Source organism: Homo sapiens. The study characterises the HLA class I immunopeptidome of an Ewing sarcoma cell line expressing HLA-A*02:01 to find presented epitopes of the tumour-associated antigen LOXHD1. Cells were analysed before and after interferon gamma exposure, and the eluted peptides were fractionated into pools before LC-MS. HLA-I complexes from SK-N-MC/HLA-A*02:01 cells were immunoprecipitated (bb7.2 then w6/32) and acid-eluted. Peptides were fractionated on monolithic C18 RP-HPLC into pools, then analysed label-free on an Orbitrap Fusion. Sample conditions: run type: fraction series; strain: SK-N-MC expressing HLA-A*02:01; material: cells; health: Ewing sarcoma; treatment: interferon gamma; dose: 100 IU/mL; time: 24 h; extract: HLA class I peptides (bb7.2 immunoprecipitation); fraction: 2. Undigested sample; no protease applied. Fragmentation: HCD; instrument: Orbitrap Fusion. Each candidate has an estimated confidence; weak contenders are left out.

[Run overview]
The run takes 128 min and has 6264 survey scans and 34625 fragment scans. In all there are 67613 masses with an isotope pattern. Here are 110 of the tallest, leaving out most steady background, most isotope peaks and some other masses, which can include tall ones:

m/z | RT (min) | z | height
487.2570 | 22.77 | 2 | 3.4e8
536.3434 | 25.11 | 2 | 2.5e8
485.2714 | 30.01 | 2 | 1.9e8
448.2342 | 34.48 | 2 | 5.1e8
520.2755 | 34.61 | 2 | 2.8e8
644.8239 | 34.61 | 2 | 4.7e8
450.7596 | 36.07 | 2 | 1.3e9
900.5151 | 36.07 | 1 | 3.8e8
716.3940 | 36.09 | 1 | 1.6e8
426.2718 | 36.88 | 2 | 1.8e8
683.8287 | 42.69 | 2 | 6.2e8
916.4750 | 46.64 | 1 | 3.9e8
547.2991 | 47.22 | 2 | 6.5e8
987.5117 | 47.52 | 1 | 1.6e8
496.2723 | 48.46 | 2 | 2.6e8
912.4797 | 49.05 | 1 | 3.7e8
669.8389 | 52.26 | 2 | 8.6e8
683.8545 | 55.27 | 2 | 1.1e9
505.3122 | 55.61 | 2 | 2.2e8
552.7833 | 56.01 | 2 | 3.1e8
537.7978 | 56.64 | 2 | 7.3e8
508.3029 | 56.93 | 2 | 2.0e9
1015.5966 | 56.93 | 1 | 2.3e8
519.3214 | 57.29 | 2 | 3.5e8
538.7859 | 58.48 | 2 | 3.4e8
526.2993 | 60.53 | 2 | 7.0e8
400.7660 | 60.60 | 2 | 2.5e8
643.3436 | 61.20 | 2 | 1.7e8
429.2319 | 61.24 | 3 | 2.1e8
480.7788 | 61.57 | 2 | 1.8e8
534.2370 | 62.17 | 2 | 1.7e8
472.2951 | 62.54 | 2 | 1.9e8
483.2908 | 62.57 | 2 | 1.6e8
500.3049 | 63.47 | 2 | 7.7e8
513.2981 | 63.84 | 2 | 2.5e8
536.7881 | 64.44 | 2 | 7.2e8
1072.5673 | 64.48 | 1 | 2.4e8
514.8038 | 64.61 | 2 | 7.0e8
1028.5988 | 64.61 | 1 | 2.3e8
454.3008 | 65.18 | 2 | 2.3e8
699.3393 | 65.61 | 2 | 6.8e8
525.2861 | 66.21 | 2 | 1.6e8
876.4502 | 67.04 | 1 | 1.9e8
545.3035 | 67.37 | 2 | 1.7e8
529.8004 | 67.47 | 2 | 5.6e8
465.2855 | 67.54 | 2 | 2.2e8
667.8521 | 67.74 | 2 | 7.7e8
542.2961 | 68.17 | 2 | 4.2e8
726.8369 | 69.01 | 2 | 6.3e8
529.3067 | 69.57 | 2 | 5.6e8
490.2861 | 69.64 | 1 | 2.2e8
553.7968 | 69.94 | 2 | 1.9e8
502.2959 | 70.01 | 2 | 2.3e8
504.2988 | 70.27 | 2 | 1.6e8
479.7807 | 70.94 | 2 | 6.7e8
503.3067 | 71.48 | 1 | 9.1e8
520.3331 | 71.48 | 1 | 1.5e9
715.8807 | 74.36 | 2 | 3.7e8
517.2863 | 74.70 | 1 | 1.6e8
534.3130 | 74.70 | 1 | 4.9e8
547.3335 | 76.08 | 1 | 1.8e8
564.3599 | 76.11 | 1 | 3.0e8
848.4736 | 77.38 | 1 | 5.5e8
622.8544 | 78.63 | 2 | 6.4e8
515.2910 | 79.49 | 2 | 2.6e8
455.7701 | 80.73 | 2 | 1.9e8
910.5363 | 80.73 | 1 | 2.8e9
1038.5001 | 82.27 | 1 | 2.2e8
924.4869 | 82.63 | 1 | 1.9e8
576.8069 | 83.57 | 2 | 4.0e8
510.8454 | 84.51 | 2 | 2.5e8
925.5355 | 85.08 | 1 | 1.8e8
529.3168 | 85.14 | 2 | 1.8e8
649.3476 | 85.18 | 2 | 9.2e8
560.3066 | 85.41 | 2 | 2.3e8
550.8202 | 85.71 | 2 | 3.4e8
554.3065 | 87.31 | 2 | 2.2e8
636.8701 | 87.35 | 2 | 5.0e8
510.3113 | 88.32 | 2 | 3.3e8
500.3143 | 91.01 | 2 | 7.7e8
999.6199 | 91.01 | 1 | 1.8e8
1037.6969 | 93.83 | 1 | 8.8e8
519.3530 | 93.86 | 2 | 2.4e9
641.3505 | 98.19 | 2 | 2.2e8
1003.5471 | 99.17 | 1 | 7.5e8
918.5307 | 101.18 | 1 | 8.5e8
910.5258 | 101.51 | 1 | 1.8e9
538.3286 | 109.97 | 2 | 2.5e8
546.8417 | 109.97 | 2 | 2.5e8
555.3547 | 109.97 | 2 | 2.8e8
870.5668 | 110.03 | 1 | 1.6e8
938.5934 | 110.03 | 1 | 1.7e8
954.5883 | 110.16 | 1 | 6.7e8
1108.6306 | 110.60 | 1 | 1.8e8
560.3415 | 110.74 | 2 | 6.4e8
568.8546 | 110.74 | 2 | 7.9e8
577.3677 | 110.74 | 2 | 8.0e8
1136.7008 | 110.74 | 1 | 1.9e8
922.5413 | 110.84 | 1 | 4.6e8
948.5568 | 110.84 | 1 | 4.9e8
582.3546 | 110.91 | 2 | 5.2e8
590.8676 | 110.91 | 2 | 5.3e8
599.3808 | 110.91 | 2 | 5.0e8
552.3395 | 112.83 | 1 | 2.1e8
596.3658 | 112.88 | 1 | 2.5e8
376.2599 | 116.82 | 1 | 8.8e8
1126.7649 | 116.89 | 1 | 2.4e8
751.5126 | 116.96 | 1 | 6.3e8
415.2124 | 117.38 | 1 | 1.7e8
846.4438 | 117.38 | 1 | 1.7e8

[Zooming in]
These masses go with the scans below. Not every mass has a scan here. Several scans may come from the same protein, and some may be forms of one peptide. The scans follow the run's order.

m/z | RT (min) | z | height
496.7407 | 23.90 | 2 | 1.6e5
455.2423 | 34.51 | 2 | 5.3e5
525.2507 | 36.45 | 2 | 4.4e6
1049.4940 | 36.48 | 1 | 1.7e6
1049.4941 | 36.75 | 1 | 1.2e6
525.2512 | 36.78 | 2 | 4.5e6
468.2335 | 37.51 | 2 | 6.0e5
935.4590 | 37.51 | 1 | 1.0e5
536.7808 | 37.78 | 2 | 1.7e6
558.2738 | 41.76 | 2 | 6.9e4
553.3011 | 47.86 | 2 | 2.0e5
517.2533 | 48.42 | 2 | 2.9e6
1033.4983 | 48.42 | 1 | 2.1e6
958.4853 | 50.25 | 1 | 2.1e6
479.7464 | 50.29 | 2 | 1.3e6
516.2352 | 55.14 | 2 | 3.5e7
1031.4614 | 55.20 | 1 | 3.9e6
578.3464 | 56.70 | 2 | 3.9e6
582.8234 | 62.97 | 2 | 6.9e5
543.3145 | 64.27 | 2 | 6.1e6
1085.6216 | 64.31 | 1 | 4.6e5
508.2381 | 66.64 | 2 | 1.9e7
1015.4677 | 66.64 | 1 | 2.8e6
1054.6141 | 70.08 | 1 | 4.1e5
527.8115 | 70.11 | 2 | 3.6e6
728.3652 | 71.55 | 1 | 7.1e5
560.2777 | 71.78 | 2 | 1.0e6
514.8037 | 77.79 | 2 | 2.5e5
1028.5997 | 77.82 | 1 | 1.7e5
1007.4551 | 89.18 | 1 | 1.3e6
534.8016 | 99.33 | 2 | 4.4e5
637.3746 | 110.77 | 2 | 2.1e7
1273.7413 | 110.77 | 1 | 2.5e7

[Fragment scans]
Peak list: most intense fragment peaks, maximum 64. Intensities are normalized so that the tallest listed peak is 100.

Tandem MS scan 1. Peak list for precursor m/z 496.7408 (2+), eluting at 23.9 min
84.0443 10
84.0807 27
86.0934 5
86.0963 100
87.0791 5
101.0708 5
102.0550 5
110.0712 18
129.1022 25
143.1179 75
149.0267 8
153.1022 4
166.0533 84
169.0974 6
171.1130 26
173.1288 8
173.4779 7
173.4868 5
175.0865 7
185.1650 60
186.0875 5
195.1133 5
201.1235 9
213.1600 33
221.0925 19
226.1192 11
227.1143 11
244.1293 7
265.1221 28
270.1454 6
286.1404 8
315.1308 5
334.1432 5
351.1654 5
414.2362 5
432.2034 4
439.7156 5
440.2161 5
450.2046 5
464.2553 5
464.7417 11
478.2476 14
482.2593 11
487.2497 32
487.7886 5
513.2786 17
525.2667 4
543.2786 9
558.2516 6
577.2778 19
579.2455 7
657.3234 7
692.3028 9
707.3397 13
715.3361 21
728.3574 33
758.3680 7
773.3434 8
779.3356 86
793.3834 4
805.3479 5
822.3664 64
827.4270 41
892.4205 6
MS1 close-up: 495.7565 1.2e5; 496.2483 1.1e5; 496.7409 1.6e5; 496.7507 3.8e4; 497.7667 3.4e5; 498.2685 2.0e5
What each peak is: {"imm. E-18": 84.0443, "imm. K-17": 84.0807, "imm. L/I": 86.0963, "imm. Q": 101.0708, "imm. E": 102.0550, "a2": 143.1179, "b2-18": 153.1022, "y1": 166.0533, "b2": 171.1130, "int(GQ)": 186.0875, "y2-64": 201.1235, "int(DK)": 244.1293, "y2": 265.1221, "b3": 286.1404, "int(EGQ)": 315.1308, "b4": 414.2362, "y4": 450.2046, "p-64^2": 464.7417, "b5-18": 525.2667, "b5": 543.2786, "y5": 579.2455, "y6": 707.3397, "b7": 728.3574, "y7-64": 758.3680, "y7-17": 805.3479, "y7": 822.3664, "b8": 827.4270}
Candidate sequences:
1. GLDKEGQVM[Oxidation], probability 99%
From: Fibroblast growth factor 11 (FGF11, Q92914)
Probably co-isolated: VLSDSRPAM[Oxidation]/2 at m/z 496.25, with b2 213.1600, y3 334.1432, y5 577.2778, y6 692.3028, y7 779.3356, y8 892.4205

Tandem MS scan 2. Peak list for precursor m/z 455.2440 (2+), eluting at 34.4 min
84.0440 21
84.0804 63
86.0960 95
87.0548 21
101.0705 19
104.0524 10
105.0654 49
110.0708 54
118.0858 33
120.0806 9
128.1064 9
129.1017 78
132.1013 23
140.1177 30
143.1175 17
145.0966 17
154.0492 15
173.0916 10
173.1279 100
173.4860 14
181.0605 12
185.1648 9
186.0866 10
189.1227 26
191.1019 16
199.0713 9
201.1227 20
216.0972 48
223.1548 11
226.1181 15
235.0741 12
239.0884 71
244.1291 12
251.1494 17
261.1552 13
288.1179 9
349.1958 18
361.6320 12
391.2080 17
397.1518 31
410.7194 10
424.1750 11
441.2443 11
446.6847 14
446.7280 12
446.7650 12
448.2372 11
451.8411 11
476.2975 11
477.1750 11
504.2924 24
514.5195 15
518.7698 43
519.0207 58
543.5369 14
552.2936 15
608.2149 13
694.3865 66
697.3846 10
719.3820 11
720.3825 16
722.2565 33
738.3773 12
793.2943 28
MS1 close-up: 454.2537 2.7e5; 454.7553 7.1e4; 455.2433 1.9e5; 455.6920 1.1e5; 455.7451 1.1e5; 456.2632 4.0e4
What each peak is: {"imm. Q-17": 84.0440, "imm. L/I": 86.0960, "imm. Q": 101.0705, "imm. H": 110.0708, "y2-18": 173.0916, "y2": 191.1019, "b2-17": 199.0713, "b2": 216.0972, "int(GPVH)": 391.2080, "b8^2": 410.7194, "y4": 441.2443, "p-17^2": 446.7280, "y7": 694.3865, "b7": 719.3820}
Candidate sequences:
1. SQGPVHITA, probability 60%
From: Chromodomain-helicase-DNA-binding protein 2 (CHD2, O14647), if the peptide is right
Probably co-isolated: SM[Oxidation]ANGMNAV/2 at m/z 455.69, with y1 118.0858, y2 189.1227, b2 235.0741, b5 477.1750, b6 608.2149, b7 722.2565, b8 793.2943

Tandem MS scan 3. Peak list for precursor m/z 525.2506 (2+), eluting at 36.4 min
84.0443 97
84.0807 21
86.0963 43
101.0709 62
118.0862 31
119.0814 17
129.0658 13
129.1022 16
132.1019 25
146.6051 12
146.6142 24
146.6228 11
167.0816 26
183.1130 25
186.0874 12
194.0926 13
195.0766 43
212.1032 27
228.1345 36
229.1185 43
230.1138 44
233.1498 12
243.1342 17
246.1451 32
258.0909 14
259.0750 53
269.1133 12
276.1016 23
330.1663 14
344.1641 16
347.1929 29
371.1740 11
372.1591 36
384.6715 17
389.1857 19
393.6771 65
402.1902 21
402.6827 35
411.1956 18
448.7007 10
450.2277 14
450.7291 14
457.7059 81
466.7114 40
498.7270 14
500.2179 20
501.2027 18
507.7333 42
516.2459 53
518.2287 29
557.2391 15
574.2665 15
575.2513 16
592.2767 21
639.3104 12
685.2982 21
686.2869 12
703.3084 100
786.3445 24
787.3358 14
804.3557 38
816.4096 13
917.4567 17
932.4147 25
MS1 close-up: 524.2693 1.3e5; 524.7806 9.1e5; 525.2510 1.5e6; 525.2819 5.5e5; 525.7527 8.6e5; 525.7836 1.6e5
What each peak is: {"imm. E-18": 84.0443, "imm. L/I": 86.0963, "a1": 101.0709, "y1": 118.0862, "int(GQ)": 186.0874, "b2-64": 212.1032, "y2-18": 228.1345, "y2-17": 229.1185, "int(QT)": 230.1138, "int(LE)": 243.1342, "y2": 246.1451, "b2-18": 258.0909, "b2-17": 259.0750, "b2": 276.1016, "y3-17": 330.1663, "y3": 347.1929, "b3-18": 371.1740, "b3-17": 372.1591, "b3": 389.1857, "b4-18": 500.2179, "b4-17": 501.2027, "p-18^2": 516.2459, "b4": 518.2287, "b5-18": 557.2391, "b5": 575.2513, "b6-64": 639.3104, "b6-18": 685.2982, "b6-17": 686.2869, "b6": 703.3084, "b7-18": 786.3445, "b7-17": 787.3358, "b7": 804.3557, "b8": 932.4147}
Candidate sequences:
1. QM[Oxidation]LEGQTQV, probability 99%
From: Protein dpy-30 homolog (DPY30, Q9C005)

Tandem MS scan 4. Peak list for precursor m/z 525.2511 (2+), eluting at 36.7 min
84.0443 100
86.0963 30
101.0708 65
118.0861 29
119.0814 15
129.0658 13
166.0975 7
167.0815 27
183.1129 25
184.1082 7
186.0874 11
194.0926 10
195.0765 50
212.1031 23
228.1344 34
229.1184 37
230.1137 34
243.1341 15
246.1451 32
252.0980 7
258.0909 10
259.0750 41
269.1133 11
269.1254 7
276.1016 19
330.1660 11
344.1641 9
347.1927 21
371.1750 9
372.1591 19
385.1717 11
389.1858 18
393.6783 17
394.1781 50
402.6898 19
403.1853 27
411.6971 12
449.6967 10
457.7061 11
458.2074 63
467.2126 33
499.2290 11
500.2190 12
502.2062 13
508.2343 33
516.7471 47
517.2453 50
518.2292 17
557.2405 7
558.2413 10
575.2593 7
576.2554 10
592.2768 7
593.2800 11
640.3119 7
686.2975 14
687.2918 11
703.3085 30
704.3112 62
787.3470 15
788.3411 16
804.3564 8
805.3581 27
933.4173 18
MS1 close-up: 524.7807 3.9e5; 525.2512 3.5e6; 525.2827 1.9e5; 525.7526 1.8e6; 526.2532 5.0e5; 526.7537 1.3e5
Same precursor as scan 3 and at about the same time. Shared peaks include that scan's b2, b3, b4, b6, b7, y1, y2 and y3.
What each peak is: {"imm. E-18": 84.0443, "imm. L/I": 86.0963, "a1": 101.0708, "y1": 118.0861, "b2-64": 212.1031, "y2-18": 228.1344, "y2-17": 229.1184, "y2": 246.1451, "b2-18": 258.0909, "b2-17": 259.0750, "b2": 276.1016, "y3-17": 330.1660, "y3": 347.1927, "b3-18": 371.1750, "b3-17": 372.1591, "b3": 389.1858, "b4-18": 500.2190, "b4": 518.2292, "b5-18": 557.2405, "b6": 703.3085, "b7": 804.3564}
Candidate sequences:
1. QM[Oxidation]LEGQTQV, probability 99%
From: Protein dpy-30 homolog (DPY30, Q9C005)

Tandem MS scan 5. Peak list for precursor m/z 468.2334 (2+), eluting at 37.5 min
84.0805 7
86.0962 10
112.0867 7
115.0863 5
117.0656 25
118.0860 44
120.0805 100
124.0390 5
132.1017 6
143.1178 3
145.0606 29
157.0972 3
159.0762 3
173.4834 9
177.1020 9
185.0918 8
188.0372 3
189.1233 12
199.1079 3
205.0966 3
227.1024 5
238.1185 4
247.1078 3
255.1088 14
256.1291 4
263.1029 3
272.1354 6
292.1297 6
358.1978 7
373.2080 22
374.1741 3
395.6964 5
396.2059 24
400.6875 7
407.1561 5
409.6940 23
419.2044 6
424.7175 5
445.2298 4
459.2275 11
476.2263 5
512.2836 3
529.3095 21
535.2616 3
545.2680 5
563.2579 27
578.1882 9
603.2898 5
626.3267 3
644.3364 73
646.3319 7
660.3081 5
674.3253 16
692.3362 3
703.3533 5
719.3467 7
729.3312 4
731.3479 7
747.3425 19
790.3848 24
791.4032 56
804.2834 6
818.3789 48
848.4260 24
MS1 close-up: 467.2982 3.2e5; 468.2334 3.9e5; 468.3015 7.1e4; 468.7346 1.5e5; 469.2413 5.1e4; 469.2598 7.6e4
What each peak is: {"imm. R-17": 112.0867, "a2": 117.0656, "y1": 118.0860, "imm. F": 120.0805, "b2": 145.0606, "int(PS-28)": 157.0972, "int(SA)": 159.0762, "int(GF-28)": 177.1020, "int(PS)": 185.0918, "y2": 189.1233, "int(GF)": 205.0966, "int(PSA-18)": 238.1185, "int(PSA)": 256.1291, "int(FD)": 263.1029, "int(DR)": 272.1354, "b3": 292.1297, "y4": 373.2080, "b7^2": 374.1741, "y7^2": 396.2059, "b8-18^2": 400.6875, "b4": 407.1561, "b8^2": 409.6940, "int(FDR)": 419.2044, "y8^2": 424.7175, "p-18^2": 459.2275, "int(GFDR)": 476.2263, "y5-17": 512.2836, "y5": 529.3095, "a5": 535.2616, "b5": 563.2579, "y6-18": 626.3267, "y6": 644.3364, "b6": 660.3081, "a7": 719.3467, "b7-18": 729.3312, "b7": 747.3425, "a8": 790.3848, "y7": 791.4032, "b8": 818.3789, "y8": 848.4260}
Candidate sequences:
1. SGFDRPSAV, probability 99%
From: KN motif and ankyrin repeat domain-containing protein 1 (KANK1, Q14678)

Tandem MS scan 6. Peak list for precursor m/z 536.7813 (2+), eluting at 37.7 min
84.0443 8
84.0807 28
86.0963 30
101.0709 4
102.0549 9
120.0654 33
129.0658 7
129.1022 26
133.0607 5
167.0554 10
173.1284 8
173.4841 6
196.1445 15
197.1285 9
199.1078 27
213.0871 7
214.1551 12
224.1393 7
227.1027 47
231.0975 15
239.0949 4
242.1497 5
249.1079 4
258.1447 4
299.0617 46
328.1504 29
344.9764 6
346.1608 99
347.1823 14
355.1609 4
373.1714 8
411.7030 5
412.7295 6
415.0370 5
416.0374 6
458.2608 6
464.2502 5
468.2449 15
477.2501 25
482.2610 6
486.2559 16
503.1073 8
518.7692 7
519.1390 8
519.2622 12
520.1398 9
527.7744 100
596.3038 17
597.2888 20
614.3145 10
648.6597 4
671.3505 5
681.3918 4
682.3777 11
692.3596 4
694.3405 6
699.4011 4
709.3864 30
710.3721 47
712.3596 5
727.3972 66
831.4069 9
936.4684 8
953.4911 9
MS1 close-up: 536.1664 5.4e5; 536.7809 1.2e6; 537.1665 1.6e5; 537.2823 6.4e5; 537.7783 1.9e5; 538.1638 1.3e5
What each peak is: {"imm. E-18": 84.0443, "imm. K-17": 84.0807, "imm. L/I": 86.0963, "a1": 101.0709, "y1-18": 102.0549, "y1": 120.0654, "int(PE-28)": 199.1078, "a2": 214.1551, "b2-18": 224.1393, "int(PE)": 227.1027, "y2-18": 231.0975, "b2": 242.1497, "y2": 249.1079, "int(KE)": 258.1447, "y3-18": 328.1504, "y3": 346.1608, "int(KED-18)": 355.1609, "int(KED)": 373.1714, "b7^2": 412.7295, "b8-18^2": 468.2449, "b8^2": 477.2501, "b4-17": 482.2610, "int(IKED)": 486.2559, "p-18^2": 527.7744, "b5-18": 596.3038, "b5-17": 597.2888, "b5": 614.3145, "a6": 699.4011, "b6-18": 709.3864, "b6-17": 710.3721, "b6": 727.3972, "y7": 831.4069, "b8-17": 936.4684, "b8": 953.4911}
Candidate sequences:
1. QIKEDIPET, probability 99%
From: N-myc-interactor (NMI, Q13287)

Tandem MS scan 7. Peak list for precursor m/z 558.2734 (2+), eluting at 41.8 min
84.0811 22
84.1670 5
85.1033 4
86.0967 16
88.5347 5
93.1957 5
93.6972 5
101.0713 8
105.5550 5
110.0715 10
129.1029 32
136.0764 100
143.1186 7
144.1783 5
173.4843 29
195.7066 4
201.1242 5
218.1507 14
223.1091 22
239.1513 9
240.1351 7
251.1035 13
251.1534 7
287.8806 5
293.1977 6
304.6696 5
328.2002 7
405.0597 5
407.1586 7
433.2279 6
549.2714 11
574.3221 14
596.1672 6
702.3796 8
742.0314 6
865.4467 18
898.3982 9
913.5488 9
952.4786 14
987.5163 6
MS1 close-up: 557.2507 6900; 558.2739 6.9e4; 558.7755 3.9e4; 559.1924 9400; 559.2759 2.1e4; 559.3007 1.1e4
What each peak is: {"imm. K-17": 84.0811, "imm. L/I": 86.0967, "imm. Q": 101.0713, "imm. Y": 136.0764, "y2-17": 201.1242, "y2": 218.1507, "a2": 223.1091, "b2": 251.1035, "y3-18": 328.2002, "int(YQD)": 407.1586, "y7^2": 433.2279, "p-18^2": 549.2714, "y5": 574.3221, "y6": 702.3796, "y7": 865.4467, "b7": 898.3982, "y8": 952.4786}
Candidate sequences:
1. YSYQDIQKA, probability 95%
From: E3 ubiquitin-protein ligase CBL (CBL, P22681)

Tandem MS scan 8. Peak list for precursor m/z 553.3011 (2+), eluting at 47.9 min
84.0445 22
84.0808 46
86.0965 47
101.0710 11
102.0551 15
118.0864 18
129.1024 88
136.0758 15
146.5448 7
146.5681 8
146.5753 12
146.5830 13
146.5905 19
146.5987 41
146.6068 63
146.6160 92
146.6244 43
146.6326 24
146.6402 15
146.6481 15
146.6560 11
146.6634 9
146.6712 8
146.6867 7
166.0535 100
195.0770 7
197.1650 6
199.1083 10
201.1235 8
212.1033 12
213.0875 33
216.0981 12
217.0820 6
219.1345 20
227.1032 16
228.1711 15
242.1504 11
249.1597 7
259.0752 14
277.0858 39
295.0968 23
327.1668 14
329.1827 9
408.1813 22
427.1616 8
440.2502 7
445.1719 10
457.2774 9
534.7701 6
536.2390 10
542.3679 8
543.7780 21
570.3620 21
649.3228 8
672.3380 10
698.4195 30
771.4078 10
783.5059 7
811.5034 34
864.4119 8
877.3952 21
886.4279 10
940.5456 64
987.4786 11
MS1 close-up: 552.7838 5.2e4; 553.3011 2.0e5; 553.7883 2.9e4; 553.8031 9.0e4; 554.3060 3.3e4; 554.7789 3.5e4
What each peak is: {"imm. E-18": 84.0445, "imm. K-17": 84.0808, "imm. L/I": 86.0965, "imm. Q": 101.0710, "imm. E": 102.0551, "y1": 166.0535, "y2-18": 277.0858, "y2": 295.0968, "int(LSQ)": 329.1827, "y3": 408.1813, "b4-17": 440.2502, "b4": 457.2774, "y4": 536.2390, "a5": 542.3679, "b5": 570.3620, "y5": 649.3228, "b6": 698.4195, "a7": 783.5059, "b7": 811.5034, "y7": 864.4119, "b8": 940.5456}
Candidate sequences:
1. KLSQLQLEM[Oxidation], probability 99%
From: Kinesin-like protein KIFC3 (KIFC3, Q9BVG8)

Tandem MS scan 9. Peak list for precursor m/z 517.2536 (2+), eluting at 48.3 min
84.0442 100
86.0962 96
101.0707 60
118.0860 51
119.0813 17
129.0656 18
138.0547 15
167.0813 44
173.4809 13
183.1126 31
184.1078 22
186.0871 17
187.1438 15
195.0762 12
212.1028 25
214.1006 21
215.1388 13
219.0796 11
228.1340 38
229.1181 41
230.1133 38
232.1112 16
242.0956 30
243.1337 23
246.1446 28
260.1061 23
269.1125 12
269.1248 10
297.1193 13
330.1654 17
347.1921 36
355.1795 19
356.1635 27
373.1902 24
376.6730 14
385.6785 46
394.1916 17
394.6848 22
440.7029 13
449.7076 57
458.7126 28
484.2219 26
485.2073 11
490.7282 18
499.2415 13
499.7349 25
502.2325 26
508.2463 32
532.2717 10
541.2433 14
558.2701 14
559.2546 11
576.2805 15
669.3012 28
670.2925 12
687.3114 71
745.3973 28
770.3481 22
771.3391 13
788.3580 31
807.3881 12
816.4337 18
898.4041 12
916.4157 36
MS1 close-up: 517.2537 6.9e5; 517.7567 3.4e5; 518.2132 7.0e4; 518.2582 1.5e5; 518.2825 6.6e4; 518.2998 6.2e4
Relative to scan 3, the neutral mass is about 15.99 Da lighter. Recurring here: that scan's y1, y2 and y3. Shifted by that mass: scan 3's b2 to 260.1061, b3 to 373.1902, b4 to 502.2325, b5 to 559.2546, b6 to 687.3114.
What each peak is: {"imm. E-18": 84.0442, "imm. L/I": 86.0962, "a1": 101.0707, "y1": 118.0860, "int(GQ)": 186.0871, "int(QT-18)": 212.1028, "int(LE-28)": 215.1388, "y2-18": 228.1340, "y2-17": 229.1181, "int(QT)": 230.1133, "a2": 232.1112, "b2-18": 242.0956, "int(LE)": 243.1337, "y2": 246.1446, "b2": 260.1061, "y3-17": 330.1654, "y3": 347.1921, "b3-18": 355.1795, "b3-17": 356.1635, "b3": 373.1902, "b4-18": 484.2219, "b4-17": 485.2073, "b4": 502.2325, "p-18^2": 508.2463, "y5": 532.2717, "b5-18": 541.2433, "b5": 559.2546, "b6-18": 669.3012, "b6-17": 670.2925, "b6": 687.3114, "b7-18": 770.3481, "b7-17": 771.3391, "b7": 788.3580, "b8-18": 898.4041, "b8": 916.4157}
Candidate sequences:
1. QMLEGQTQV, probability 99%
From: Protein dpy-30 homolog (DPY30, Q9C005)

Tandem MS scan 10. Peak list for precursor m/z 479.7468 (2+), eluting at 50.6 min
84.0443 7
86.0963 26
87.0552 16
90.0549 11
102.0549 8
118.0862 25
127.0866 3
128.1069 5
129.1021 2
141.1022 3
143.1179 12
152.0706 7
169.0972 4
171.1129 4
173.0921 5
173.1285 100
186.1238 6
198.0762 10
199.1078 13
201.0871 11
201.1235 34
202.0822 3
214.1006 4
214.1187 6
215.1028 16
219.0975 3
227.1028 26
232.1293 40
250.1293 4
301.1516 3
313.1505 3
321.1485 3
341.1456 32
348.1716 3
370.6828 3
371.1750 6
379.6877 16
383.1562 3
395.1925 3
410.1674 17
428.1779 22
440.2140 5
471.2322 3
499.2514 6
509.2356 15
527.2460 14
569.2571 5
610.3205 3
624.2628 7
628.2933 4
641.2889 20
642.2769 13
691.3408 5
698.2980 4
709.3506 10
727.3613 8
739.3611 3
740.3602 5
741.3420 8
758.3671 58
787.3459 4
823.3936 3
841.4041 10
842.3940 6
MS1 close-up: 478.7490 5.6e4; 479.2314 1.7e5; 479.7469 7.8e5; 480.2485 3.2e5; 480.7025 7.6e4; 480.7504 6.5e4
What each peak is: {"imm. E-18": 84.0443, "imm. L/I": 86.0963, "imm. N": 87.0552, "imm. E": 102.0549, "y1": 118.0862, "a2": 173.1285, "int(PE-28)": 199.1078, "b2": 201.1235, "int(NS)": 202.0822, "y2-18": 214.1187, "y2-17": 215.1028, "int(PE)": 227.1028, "y2": 232.1293, "int(NSV)": 301.1516, "int(PEN)": 341.1456, "int(PENS)": 428.1779, "p-17^2": 471.2322, "int(PENSV)": 527.2460, "b6": 628.2933, "int(PENSVN)": 641.2889, "b7-18": 709.3506, "b7": 727.3613, "y7-18": 740.3602, "y7-17": 741.3420, "y7": 758.3671, "b8-18": 823.3936, "b8": 841.4041}
Candidate sequences:
1. SIPENSVNV, probability 99%
From: A-kinase anchor protein 9 (AKAP9, Q99996)

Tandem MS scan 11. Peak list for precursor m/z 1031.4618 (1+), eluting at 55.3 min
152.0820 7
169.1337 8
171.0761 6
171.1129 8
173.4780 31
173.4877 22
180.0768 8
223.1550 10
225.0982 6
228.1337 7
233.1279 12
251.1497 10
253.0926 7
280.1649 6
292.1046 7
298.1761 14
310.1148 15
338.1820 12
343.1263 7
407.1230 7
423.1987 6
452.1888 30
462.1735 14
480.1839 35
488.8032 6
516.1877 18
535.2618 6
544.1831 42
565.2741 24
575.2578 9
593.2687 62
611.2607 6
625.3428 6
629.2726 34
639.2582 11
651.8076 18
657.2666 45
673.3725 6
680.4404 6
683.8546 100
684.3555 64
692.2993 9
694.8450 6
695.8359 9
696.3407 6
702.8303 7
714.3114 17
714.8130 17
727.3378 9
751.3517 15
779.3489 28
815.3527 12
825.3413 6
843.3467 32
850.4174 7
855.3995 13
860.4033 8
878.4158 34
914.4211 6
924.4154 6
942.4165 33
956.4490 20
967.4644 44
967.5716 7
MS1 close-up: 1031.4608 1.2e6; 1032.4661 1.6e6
What each peak is: {"b2-64": 171.0761, "y2-18": 171.1129, "b4-64": 343.1263, "b4": 407.1230, "b5-64": 480.1839, "a5": 516.1877, "b5": 544.1831, "b6-64": 593.2687, "y5": 625.3428, "a6": 629.2726, "b6-18": 639.2582, "b6": 657.2666, "b7-64": 779.3489, "a7": 815.3527, "b7-18": 825.3413, "b7": 843.3467, "b8-64": 878.4158, "a8": 914.4211, "b8": 942.4165, "p-64": 967.4644}
Candidate sequences:
1. SM[Oxidation]GDHLWVA, probability 99%
From: Glutamine synthetase (GLUL, P15104)

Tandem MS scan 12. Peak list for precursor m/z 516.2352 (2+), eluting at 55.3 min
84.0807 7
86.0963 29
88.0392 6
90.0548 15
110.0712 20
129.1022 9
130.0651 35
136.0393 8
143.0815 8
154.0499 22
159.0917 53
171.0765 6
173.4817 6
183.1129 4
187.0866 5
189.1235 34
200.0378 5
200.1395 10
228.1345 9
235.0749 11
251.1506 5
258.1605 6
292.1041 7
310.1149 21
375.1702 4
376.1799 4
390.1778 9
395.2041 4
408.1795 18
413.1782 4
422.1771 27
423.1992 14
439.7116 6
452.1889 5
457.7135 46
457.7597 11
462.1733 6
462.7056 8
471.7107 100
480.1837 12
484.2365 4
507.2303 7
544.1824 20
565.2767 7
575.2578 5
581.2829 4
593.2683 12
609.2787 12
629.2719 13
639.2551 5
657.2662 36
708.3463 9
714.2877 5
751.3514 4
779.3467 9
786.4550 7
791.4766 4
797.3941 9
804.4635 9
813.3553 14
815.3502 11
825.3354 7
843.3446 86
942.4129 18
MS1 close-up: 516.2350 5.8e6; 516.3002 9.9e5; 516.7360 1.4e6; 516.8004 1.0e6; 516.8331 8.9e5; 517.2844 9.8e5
Same neutral mass as scan 11, in a different charge state and at about the same time. The peaks in common include scan 11's b5, b6, b7 and b8.
What each peak is: {"imm. L/I": 86.0963, "imm. D": 88.0392, "y1": 90.0548, "imm. H": 110.0712, "imm. W": 159.0917, "b2-64": 171.0765, "y2": 189.1235, "b2": 235.0749, "int(HL)": 251.1506, "int(GDH)": 310.1149, "b7^2": 422.1771, "int(GDHL)": 423.1992, "b8-18^2": 462.7056, "b8^2": 471.7107, "b5-64": 480.1837, "p-64^2": 484.2365, "p-18^2": 507.2303, "b5": 544.1824, "b6-64": 593.2683, "a6": 629.2719, "b6-18": 639.2551, "b6": 657.2662, "b7-64": 779.3467, "y7": 797.3941, "a7": 815.3502, "b7-18": 825.3354, "b7": 843.3446, "b8": 942.4129}
Candidate sequences:
1. SM[Oxidation]GDHLWVA, probability 98%
From: Glutamine synthetase (GLUL, P15104)

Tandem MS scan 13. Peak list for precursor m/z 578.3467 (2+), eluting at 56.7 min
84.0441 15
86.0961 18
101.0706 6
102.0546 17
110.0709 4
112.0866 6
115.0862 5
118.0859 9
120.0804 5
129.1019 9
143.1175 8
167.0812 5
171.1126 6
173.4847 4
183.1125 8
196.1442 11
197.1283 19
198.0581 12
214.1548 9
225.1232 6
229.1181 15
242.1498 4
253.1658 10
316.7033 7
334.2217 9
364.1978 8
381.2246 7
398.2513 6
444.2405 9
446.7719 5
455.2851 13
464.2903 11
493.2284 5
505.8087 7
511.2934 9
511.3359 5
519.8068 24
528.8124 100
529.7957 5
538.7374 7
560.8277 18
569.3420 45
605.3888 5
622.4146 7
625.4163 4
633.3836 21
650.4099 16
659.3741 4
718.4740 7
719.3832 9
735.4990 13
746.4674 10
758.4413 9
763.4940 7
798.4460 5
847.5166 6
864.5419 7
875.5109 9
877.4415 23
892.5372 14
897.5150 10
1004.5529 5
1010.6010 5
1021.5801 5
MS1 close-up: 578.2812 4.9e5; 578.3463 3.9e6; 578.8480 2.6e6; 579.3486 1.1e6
What each peak is: {"imm. E-18": 84.0441, "imm. L/I": 86.0961, "a1": 101.0706, "imm. E": 102.0546, "imm. R-17": 112.0866, "y1": 118.0859, "a2": 214.1548, "b2-17": 225.1232, "y2-18": 229.1181, "b2": 242.1498, "b5^2": 334.2217, "b3-17": 381.2246, "b3": 398.2513, "b7-17^2": 446.7719, "b7^2": 455.2851, "y8-17^2": 505.8087, "b8-17^2": 511.2934, "b4": 511.3359, "b8^2": 519.8068, "p-18^2": 569.3420, "b5-17": 650.4099, "y6": 758.4413, "b6-17": 763.4940, "b7-17": 892.5372, "y7-17": 897.5150, "y8-17": 1010.6010, "b8-17": 1021.5801}
Candidate sequences:
1. QLRLRLEEV, probability 99%
From: Breast cancer metastasis-suppressor 1 (BRMS1, Q9HCU9)

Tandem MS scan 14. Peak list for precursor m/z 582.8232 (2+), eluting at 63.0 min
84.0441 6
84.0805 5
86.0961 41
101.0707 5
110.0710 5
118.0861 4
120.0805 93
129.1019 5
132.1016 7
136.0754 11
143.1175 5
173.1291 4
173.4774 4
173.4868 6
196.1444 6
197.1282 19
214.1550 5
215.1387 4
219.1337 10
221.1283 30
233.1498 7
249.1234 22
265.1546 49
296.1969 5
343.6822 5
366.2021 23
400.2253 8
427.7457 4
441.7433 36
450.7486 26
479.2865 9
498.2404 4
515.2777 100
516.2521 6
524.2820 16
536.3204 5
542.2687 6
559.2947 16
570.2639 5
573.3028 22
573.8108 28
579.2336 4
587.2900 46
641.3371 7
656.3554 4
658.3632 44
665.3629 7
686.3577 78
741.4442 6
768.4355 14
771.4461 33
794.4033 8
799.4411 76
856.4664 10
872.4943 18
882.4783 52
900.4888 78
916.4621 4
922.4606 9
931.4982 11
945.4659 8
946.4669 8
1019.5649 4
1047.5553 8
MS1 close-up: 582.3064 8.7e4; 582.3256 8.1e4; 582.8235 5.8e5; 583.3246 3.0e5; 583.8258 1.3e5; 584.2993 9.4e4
What each peak is: {"imm. Q-17": 84.0441, "imm. L/I": 86.0961, "imm. Q": 101.0707, "y1": 118.0861, "imm. F": 120.0805, "int(IT-18)": 197.1282, "int(IT)": 215.1387, "int(TF-28)": 221.1283, "int(TF)": 249.1234, "y2": 265.1546, "b7^2": 343.6822, "y3": 366.2021, "b8^2": 400.2253, "b9-18^2": 441.7433, "b9^2": 450.7486, "y4": 479.2865, "b5-18": 498.2404, "b10-18^2": 515.2777, "b5": 516.2521, "b10^2": 524.2820, "a6": 559.2947, "b6-17": 570.2639, "p-18^2": 573.8108, "b6": 587.2900, "a7": 658.3632, "b7": 686.3577, "a8": 771.4461, "b8": 799.4411, "a9": 872.4943, "b9-18": 882.4783, "b9": 900.4888, "a10": 1019.5649, "b10": 1047.5553}
Candidate sequences:
1. RQSGSAVITFV, probability 99%
From: N-myc-interactor (NMI, Q13287)
Probably co-isolated: QLQEETFRL/2 at m/z 582.31, with y1 132.1016, y4 536.3204, y5 665.3629, y6 794.4033, y7 922.4606

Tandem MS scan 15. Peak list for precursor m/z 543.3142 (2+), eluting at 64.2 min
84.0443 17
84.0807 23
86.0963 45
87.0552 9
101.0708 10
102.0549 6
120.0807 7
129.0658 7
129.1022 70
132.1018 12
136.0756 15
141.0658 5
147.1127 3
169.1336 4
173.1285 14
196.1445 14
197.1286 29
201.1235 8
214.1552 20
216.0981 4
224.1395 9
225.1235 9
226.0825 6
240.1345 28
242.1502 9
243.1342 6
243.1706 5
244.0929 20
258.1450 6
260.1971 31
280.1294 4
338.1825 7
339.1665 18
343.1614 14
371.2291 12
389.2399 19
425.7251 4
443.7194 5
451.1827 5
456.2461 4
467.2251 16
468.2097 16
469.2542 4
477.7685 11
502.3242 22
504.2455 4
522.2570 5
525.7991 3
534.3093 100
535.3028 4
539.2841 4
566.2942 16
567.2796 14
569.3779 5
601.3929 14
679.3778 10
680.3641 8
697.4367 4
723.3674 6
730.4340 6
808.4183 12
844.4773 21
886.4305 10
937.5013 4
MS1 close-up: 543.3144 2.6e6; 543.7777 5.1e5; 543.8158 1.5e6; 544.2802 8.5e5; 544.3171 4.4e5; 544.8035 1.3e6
What each peak is: {"imm. E-18": 84.0443, "imm. K-17": 84.0807, "imm. L/I": 86.0963, "imm. N": 87.0552, "a1": 101.0708, "imm. E": 102.0549, "y1": 132.1018, "a2": 214.1552, "int(NE-28)": 216.0981, "b2-18": 224.1395, "b2-17": 225.1235, "int(NE-18)": 226.0825, "int(EK-18)": 240.1345, "b2": 242.1502, "int(IE)": 243.1342, "y2-17": 243.1706, "int(NE)": 244.0929, "int(EK)": 258.1450, "y2": 260.1971, "b3-18": 338.1825, "b3-17": 339.1665, "int(NEV)": 343.1614, "y3-18": 371.2291, "y3": 389.2399, "int(LNEV)": 456.2461, "b4-18": 467.2251, "b4-17": 468.2097, "b8-17^2": 469.2542, "b8^2": 477.7685, "y4": 502.3242, "p-18^2": 534.3093, "b5-18": 566.2942, "b5-17": 567.2796, "y5": 601.3929, "b6-18": 679.3778, "b6-17": 680.3641, "y6": 730.4340, "b7-18": 808.4183, "y7": 844.4773, "b8-17": 937.5013}
Candidate sequences:
1. QLNEVIEKL, probability 99%
From: A-kinase anchor protein 9 (AKAP9, Q99996)

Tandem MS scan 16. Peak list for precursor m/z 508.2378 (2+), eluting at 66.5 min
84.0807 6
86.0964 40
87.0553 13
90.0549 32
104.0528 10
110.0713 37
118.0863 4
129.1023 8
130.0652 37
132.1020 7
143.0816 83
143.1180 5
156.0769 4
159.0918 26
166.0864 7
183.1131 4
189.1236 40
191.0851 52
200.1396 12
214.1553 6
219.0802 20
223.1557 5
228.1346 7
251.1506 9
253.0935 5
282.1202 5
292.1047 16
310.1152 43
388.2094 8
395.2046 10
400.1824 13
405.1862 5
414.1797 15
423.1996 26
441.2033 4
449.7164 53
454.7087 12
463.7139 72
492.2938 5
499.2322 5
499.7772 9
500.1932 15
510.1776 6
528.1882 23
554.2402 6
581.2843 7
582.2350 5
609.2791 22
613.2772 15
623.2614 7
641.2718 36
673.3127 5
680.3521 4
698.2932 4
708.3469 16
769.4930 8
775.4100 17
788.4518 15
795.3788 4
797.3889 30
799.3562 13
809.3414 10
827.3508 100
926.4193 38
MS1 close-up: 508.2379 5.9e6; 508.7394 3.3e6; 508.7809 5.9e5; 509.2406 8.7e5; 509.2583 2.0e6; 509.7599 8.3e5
Compared with scan 11, the neutral mass is about 15.99 Da lighter. Moved by the same mass: that scan's b5 to 528.1882, b6 to 641.2718, b7 to 827.3508, b8 to 926.4193.
What each peak is: {"imm. L/I": 86.0964, "y1": 90.0549, "imm. M": 104.0528, "imm. H": 110.0713, "imm. W": 159.0918, "y2": 189.1236, "a2": 191.0851, "b2": 219.0802, "int(HL-28)": 223.1557, "int(HL)": 251.1506, "int(DH)": 253.0935, "int(GDH)": 310.1152, "b7^2": 414.1797, "int(GDHL)": 423.1996, "b8-18^2": 454.7087, "b8^2": 463.7139, "p-18^2": 499.2322, "a5": 500.1932, "b5-18": 510.1776, "b5": 528.1882, "a6": 613.2772, "b6-18": 623.2614, "b6": 641.2718, "y7": 797.3889, "a7": 799.3562, "b7-18": 809.3414, "b7": 827.3508, "b8": 926.4193}
Candidate sequences:
1. SMGDHLWVA, probability 99%
From: Glutamine synthetase (GLUL, P15104)

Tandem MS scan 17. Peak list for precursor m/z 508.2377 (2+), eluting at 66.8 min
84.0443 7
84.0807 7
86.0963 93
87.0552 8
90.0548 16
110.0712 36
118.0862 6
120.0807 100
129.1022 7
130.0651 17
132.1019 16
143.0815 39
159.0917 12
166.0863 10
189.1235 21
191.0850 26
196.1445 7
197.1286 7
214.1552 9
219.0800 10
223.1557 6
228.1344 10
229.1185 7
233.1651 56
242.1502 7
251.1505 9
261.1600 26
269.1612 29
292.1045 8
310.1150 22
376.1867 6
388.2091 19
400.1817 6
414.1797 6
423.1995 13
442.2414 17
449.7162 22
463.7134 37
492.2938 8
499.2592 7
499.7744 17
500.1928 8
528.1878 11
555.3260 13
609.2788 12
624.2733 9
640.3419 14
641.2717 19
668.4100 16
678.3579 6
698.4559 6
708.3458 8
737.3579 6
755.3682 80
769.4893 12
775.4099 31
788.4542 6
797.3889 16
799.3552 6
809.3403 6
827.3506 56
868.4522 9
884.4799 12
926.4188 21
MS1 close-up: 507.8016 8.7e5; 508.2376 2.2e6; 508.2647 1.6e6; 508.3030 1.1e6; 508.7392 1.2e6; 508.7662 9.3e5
Same precursor as scan 16 and at about the same time. Recurring here: scan 16's b6, b7, b7^2, b8, b8^2, y1, y2 and y7.
What each peak is: {"imm. L/I": 86.0963, "y1": 90.0548, "imm. H": 110.0712, "imm. W": 159.0917, "y2": 189.1235, "a2": 191.0850, "b2": 219.0800, "int(GDH)": 310.1150, "b7^2": 414.1797, "int(GDHL)": 423.1995, "b8^2": 463.7134, "a5": 500.1928, "b5": 528.1878, "b6": 641.2717, "y7": 797.3889, "a7": 799.3552, "b7-18": 809.3403, "b7": 827.3506, "b8": 926.4188}
Candidate sequences:
1. SMGDHLWVA, probability 95%
From: Glutamine synthetase (GLUL, P15104)

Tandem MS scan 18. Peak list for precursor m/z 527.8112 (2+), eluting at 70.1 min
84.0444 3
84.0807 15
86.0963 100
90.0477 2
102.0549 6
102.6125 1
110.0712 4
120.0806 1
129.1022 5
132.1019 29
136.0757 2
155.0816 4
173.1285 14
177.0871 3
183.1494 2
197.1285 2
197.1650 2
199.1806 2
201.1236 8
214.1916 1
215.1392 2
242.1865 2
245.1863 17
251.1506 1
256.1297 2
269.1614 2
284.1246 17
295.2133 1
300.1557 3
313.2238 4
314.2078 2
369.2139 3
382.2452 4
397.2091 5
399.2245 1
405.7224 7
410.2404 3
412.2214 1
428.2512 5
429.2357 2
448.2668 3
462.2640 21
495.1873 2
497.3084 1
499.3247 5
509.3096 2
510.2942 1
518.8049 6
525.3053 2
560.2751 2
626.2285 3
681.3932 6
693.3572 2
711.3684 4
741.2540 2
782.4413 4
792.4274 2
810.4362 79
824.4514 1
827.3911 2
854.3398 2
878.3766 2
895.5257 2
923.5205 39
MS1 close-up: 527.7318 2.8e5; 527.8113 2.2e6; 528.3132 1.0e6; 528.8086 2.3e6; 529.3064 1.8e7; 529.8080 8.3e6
What each peak is: {"imm. E-18": 84.0444, "imm. K-17": 84.0807, "imm. L/I": 86.0963, "imm. E": 102.0549, "y1": 132.1019, "int(PG)": 155.0816, "int(VP)": 197.1285, "a2": 214.1916, "b2": 242.1865, "y2": 245.1863, "int(PGE)": 284.1246, "b3-18": 295.2133, "int(LAD)": 300.1557, "b3": 313.2238, "b8-17^2": 397.2091, "int(LADV)": 399.2245, "b8^2": 405.7224, "b4-18": 410.2404, "b4": 428.2512, "b9^2": 462.2640, "b5-18": 509.3096, "b5-17": 510.2942, "p-18^2": 518.8049, "b7": 681.3932, "a8": 782.4413, "b8-18": 792.4274, "b8": 810.4362, "a9": 895.5257, "b9": 923.5205}
Candidate sequences:
1. KLADVPGEIL, probability 99%
From: DNA mismatch repair protein Msh3 (MSH3, P20585)
Probably co-isolated: SLLDMGNM[Oxidation]SA/2 at m/z 527.73, with y2 177.0871, b2 201.1236, b3 314.2078, b4 429.2357, y5 495.1873, b5 560.2751, y6 626.2285, y7 741.2540, y8 854.3398, b8 878.3766

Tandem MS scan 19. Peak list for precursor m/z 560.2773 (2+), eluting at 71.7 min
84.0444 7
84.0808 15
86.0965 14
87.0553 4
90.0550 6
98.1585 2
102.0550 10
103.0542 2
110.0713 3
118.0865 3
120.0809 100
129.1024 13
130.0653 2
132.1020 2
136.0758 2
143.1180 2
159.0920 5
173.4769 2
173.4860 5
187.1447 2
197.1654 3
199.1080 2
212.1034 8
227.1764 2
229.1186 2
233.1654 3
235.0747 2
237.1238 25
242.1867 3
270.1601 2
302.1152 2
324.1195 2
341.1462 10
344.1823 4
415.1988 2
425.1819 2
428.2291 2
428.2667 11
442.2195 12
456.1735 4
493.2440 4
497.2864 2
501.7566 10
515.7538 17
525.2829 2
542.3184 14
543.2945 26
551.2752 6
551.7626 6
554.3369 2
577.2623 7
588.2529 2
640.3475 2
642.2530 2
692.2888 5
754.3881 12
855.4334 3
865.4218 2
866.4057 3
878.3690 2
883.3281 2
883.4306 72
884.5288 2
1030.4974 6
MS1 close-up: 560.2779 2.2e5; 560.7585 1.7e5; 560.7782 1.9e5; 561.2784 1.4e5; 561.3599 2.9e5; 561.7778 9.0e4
What each peak is: {"imm. E-18": 84.0444, "imm. K-17": 84.0808, "imm. L/I": 86.0965, "imm. N": 87.0553, "y1": 90.0550, "imm. E": 102.0550, "imm. F": 120.0809, "imm. W": 159.0920, "int(PN)": 212.1034, "y2": 237.1238, "b2": 242.1867, "int(WD)": 302.1152, "int(PNE)": 341.1462, "int(LWD)": 415.1988, "b3": 428.2667, "b7^2": 442.2195, "int(DPNE)": 456.1735, "b8^2": 515.7538, "b4-18": 525.2829, "b4": 543.2945, "p-18^2": 551.2752, "p-17^2": 551.7626, "y5": 577.2623, "b5": 640.3475, "y6": 692.2888, "b6": 754.3881, "a7": 855.4334, "b7-18": 865.4218, "b7-17": 866.4057, "y7": 878.3690, "b7": 883.4306, "b8": 1030.4974}
Candidate sequences:
1. KLWDPNEFA, probability 99%
From: Protein EFR3 homolog A (EFR3A, Q14156)

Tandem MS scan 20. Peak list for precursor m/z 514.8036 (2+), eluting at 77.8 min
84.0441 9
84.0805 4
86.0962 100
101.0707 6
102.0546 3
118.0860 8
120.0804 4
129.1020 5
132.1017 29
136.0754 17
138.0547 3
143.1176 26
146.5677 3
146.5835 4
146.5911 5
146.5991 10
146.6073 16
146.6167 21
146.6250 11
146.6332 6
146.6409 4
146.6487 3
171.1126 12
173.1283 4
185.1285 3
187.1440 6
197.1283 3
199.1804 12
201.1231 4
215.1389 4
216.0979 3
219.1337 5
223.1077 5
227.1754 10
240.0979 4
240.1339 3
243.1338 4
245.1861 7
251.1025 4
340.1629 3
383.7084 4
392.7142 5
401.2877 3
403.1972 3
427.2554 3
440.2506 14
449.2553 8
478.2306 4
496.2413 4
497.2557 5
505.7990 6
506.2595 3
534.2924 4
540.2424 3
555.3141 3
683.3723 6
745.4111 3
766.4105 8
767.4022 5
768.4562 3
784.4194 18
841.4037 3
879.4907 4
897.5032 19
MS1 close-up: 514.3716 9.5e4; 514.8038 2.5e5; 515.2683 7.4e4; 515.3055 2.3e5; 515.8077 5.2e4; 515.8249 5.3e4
What each peak is: {"imm. E-18": 84.0441, "imm. L/I": 86.0962, "imm. Q": 101.0707, "imm. E": 102.0546, "y1": 132.1017, "int(LA)": 185.1285, "int(TL-28)": 187.1440, "int(TL-18)": 197.1283, "a2": 199.1804, "int(TL)": 215.1389, "b2": 227.1754, "y2": 245.1861, "b4": 427.2554, "p-18^2": 505.7990, "b5": 555.3141, "b6": 683.3723, "b7-18": 766.4105, "b7": 784.4194, "b8-18": 879.4907, "b8": 897.5032}
Candidate sequences:
1. LLAEQQTLL, probability 99%
From: KN motif and ankyrin repeat domain-containing protein 1 (KANK1, Q14678)

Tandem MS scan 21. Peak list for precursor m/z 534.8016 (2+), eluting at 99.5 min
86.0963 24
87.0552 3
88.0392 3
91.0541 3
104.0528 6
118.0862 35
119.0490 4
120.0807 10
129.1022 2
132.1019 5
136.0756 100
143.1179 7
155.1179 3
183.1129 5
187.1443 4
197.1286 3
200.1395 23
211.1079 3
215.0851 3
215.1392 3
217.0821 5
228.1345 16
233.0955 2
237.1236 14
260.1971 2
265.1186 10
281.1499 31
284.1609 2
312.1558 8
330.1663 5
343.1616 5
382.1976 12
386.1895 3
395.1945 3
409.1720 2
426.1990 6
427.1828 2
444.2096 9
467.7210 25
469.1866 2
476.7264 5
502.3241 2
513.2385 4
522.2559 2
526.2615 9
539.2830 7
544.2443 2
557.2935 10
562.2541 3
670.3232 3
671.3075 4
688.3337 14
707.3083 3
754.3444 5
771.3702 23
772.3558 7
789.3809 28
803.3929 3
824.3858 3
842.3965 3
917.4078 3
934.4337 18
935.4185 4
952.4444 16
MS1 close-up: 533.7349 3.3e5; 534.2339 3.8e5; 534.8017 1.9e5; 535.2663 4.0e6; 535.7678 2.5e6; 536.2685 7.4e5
Against scan 15, this peptide measures about 17.03 Da lighter. Shared peaks include scan 15's y1, y2 and y4.
What each peak is: {"imm. L/I": 86.0963, "imm. N": 87.0552, "y1": 132.1019, "a2": 197.1286, "y2": 260.1971, "y4": 502.3241}
Candidate sequences:
1. [Gln->pyro-Glu]-QLNEVIEKL, probability 55%
2. GPTSTSPLLPV, probability 5%
Another sequence also explains some of the peaks.
From: A-kinase anchor protein 9 (AKAP9, Q99996), if the peptide is right
Probably co-isolated: NLDTLMTYV/2 at m/z 535.27, with y1 118.0862, b2 228.1345, y2 281.1499, b3 343.1616, y3 382.1976, b4 444.2096, y4 513.2385, b5 557.2935, b6 688.3337, b7 789.3809, y7 842.3965, b8 952.4444

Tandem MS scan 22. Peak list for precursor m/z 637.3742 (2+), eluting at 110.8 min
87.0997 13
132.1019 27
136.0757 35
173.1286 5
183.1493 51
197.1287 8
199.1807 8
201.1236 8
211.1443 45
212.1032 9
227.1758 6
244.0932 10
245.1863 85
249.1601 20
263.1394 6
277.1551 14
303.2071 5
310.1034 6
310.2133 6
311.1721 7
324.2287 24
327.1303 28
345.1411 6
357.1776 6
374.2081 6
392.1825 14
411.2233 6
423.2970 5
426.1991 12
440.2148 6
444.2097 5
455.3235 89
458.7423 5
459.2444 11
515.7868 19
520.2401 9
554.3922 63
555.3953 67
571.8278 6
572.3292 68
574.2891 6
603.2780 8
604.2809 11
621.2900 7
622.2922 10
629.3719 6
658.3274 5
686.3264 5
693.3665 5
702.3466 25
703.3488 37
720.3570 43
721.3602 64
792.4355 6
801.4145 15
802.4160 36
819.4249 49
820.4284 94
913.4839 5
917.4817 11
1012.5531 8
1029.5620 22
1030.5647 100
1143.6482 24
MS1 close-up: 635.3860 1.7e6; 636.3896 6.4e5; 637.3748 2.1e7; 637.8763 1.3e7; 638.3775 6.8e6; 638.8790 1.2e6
What each peak is: {"y1": 132.1019, "imm. Y": 136.0757, "y2-18": 227.1758, "y2": 245.1863, "a2": 249.1601, "b2": 277.1551, "int(VPI)": 310.2133, "int(PIL)": 324.2287, "int(DQT-18)": 327.1303, "int(DQT)": 345.1411, "int(LDQ)": 357.1776, "b3": 392.1825, "int(VPIL)": 423.2970, "int(DQTV)": 444.2097, "y4": 455.3235, "b4": 520.2401, "y5": 554.3922, "b5-18": 603.2780, "b5": 621.2900, "b6-18": 702.3466, "b6": 720.3570, "b7-18": 801.4145, "b7": 819.4249, "b9": 1029.5620}
Candidate sequences:
1. YLDQTVVPILL, probability 99%
From: Protein dpy-30 homolog (DPY30, Q9C005)

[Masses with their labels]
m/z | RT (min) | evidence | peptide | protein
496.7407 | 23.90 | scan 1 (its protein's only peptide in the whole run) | GLDKEGQVM[Oxidation] | FGF11 (rests on one peptide)
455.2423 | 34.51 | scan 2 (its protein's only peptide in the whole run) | SQGPVHITA (uncertain) | CHD2, if the peptide is right (rests on one peptide)
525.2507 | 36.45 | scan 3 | QM[Oxidation]LEGQTQV | DPY30
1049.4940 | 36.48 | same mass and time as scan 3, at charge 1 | QM[Oxidation]LEGQTQV | DPY30
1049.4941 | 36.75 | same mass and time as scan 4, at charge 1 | QM[Oxidation]LEGQTQV | DPY30
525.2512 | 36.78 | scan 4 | QM[Oxidation]LEGQTQV | DPY30
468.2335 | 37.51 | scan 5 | SGFDRPSAV | KANK1
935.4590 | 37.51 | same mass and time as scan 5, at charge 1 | SGFDRPSAV | KANK1
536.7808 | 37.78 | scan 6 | QIKEDIPET | NMI
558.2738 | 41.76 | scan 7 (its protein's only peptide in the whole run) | YSYQDIQKA | CBL (rests on one peptide)
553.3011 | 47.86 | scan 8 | KLSQLQLEM[Oxidation] | KIFC3
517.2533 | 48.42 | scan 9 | QMLEGQTQV | DPY30
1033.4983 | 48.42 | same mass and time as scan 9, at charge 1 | QMLEGQTQV | DPY30
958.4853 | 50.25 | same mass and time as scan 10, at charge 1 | SIPENSVNV | AKAP9
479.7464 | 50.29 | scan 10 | SIPENSVNV | AKAP9
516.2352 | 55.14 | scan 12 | SM[Oxidation]GDHLWVA | GLUL
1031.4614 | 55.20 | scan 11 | SM[Oxidation]GDHLWVA | GLUL
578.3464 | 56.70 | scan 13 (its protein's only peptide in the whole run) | QLRLRLEEV | BRMS1 (rests on one peptide)
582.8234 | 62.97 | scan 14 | RQSGSAVITFV | NMI
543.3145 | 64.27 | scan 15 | QLNEVIEKL | AKAP9
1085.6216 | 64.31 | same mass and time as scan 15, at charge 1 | QLNEVIEKL | AKAP9
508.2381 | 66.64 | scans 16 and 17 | SMGDHLWVA | GLUL
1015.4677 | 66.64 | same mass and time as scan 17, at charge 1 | SMGDHLWVA | GLUL
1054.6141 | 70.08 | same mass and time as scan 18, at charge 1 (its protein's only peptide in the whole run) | KLADVPGEIL | MSH3 (rests on one peptide)
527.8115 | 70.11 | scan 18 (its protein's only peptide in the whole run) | KLADVPGEIL | MSH3 (rests on one peptide)
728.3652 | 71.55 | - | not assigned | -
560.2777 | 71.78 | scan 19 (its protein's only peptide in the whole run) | KLWDPNEFA | EFR3A (rests on one peptide)
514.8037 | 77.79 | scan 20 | LLAEQQTLL | KANK1
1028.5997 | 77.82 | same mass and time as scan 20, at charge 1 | LLAEQQTLL | KANK1
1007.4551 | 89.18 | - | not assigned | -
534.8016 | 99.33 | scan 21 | [Gln->pyro-Glu]-QLNEVIEKL (uncertain) | AKAP9, if the peptide is right
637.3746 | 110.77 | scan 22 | YLDQTVVPILL | DPY30
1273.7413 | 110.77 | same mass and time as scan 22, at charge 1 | YLDQTVVPILL | DPY30

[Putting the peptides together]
- Scans 3, 4, 9 and 22: 2 peptides of Protein dpy-30 homolog (DPY30, Q9C005). These scans cover residues 5-13 and 56-66 of its 99 residues.
- Scans 5 and 20: 2 peptides of KN motif and ankyrin repeat domain-containing protein 1 (KANK1, Q14678). These scans cover residues 746-754 and 833-841 of its 1352 residues.
- Scans 6 and 14: 2 peptides of N-myc-interactor (NMI, Q13287). These scans cover residues 59-67 and 198-208 of its 307 residues.
- Scans 10 and 15: 2 peptides of A-kinase anchor protein 9 (AKAP9, Q99996). These scans cover residues 2351-2359 and 2445-2453 of its 3907 residues. Scan 21 may belong here too.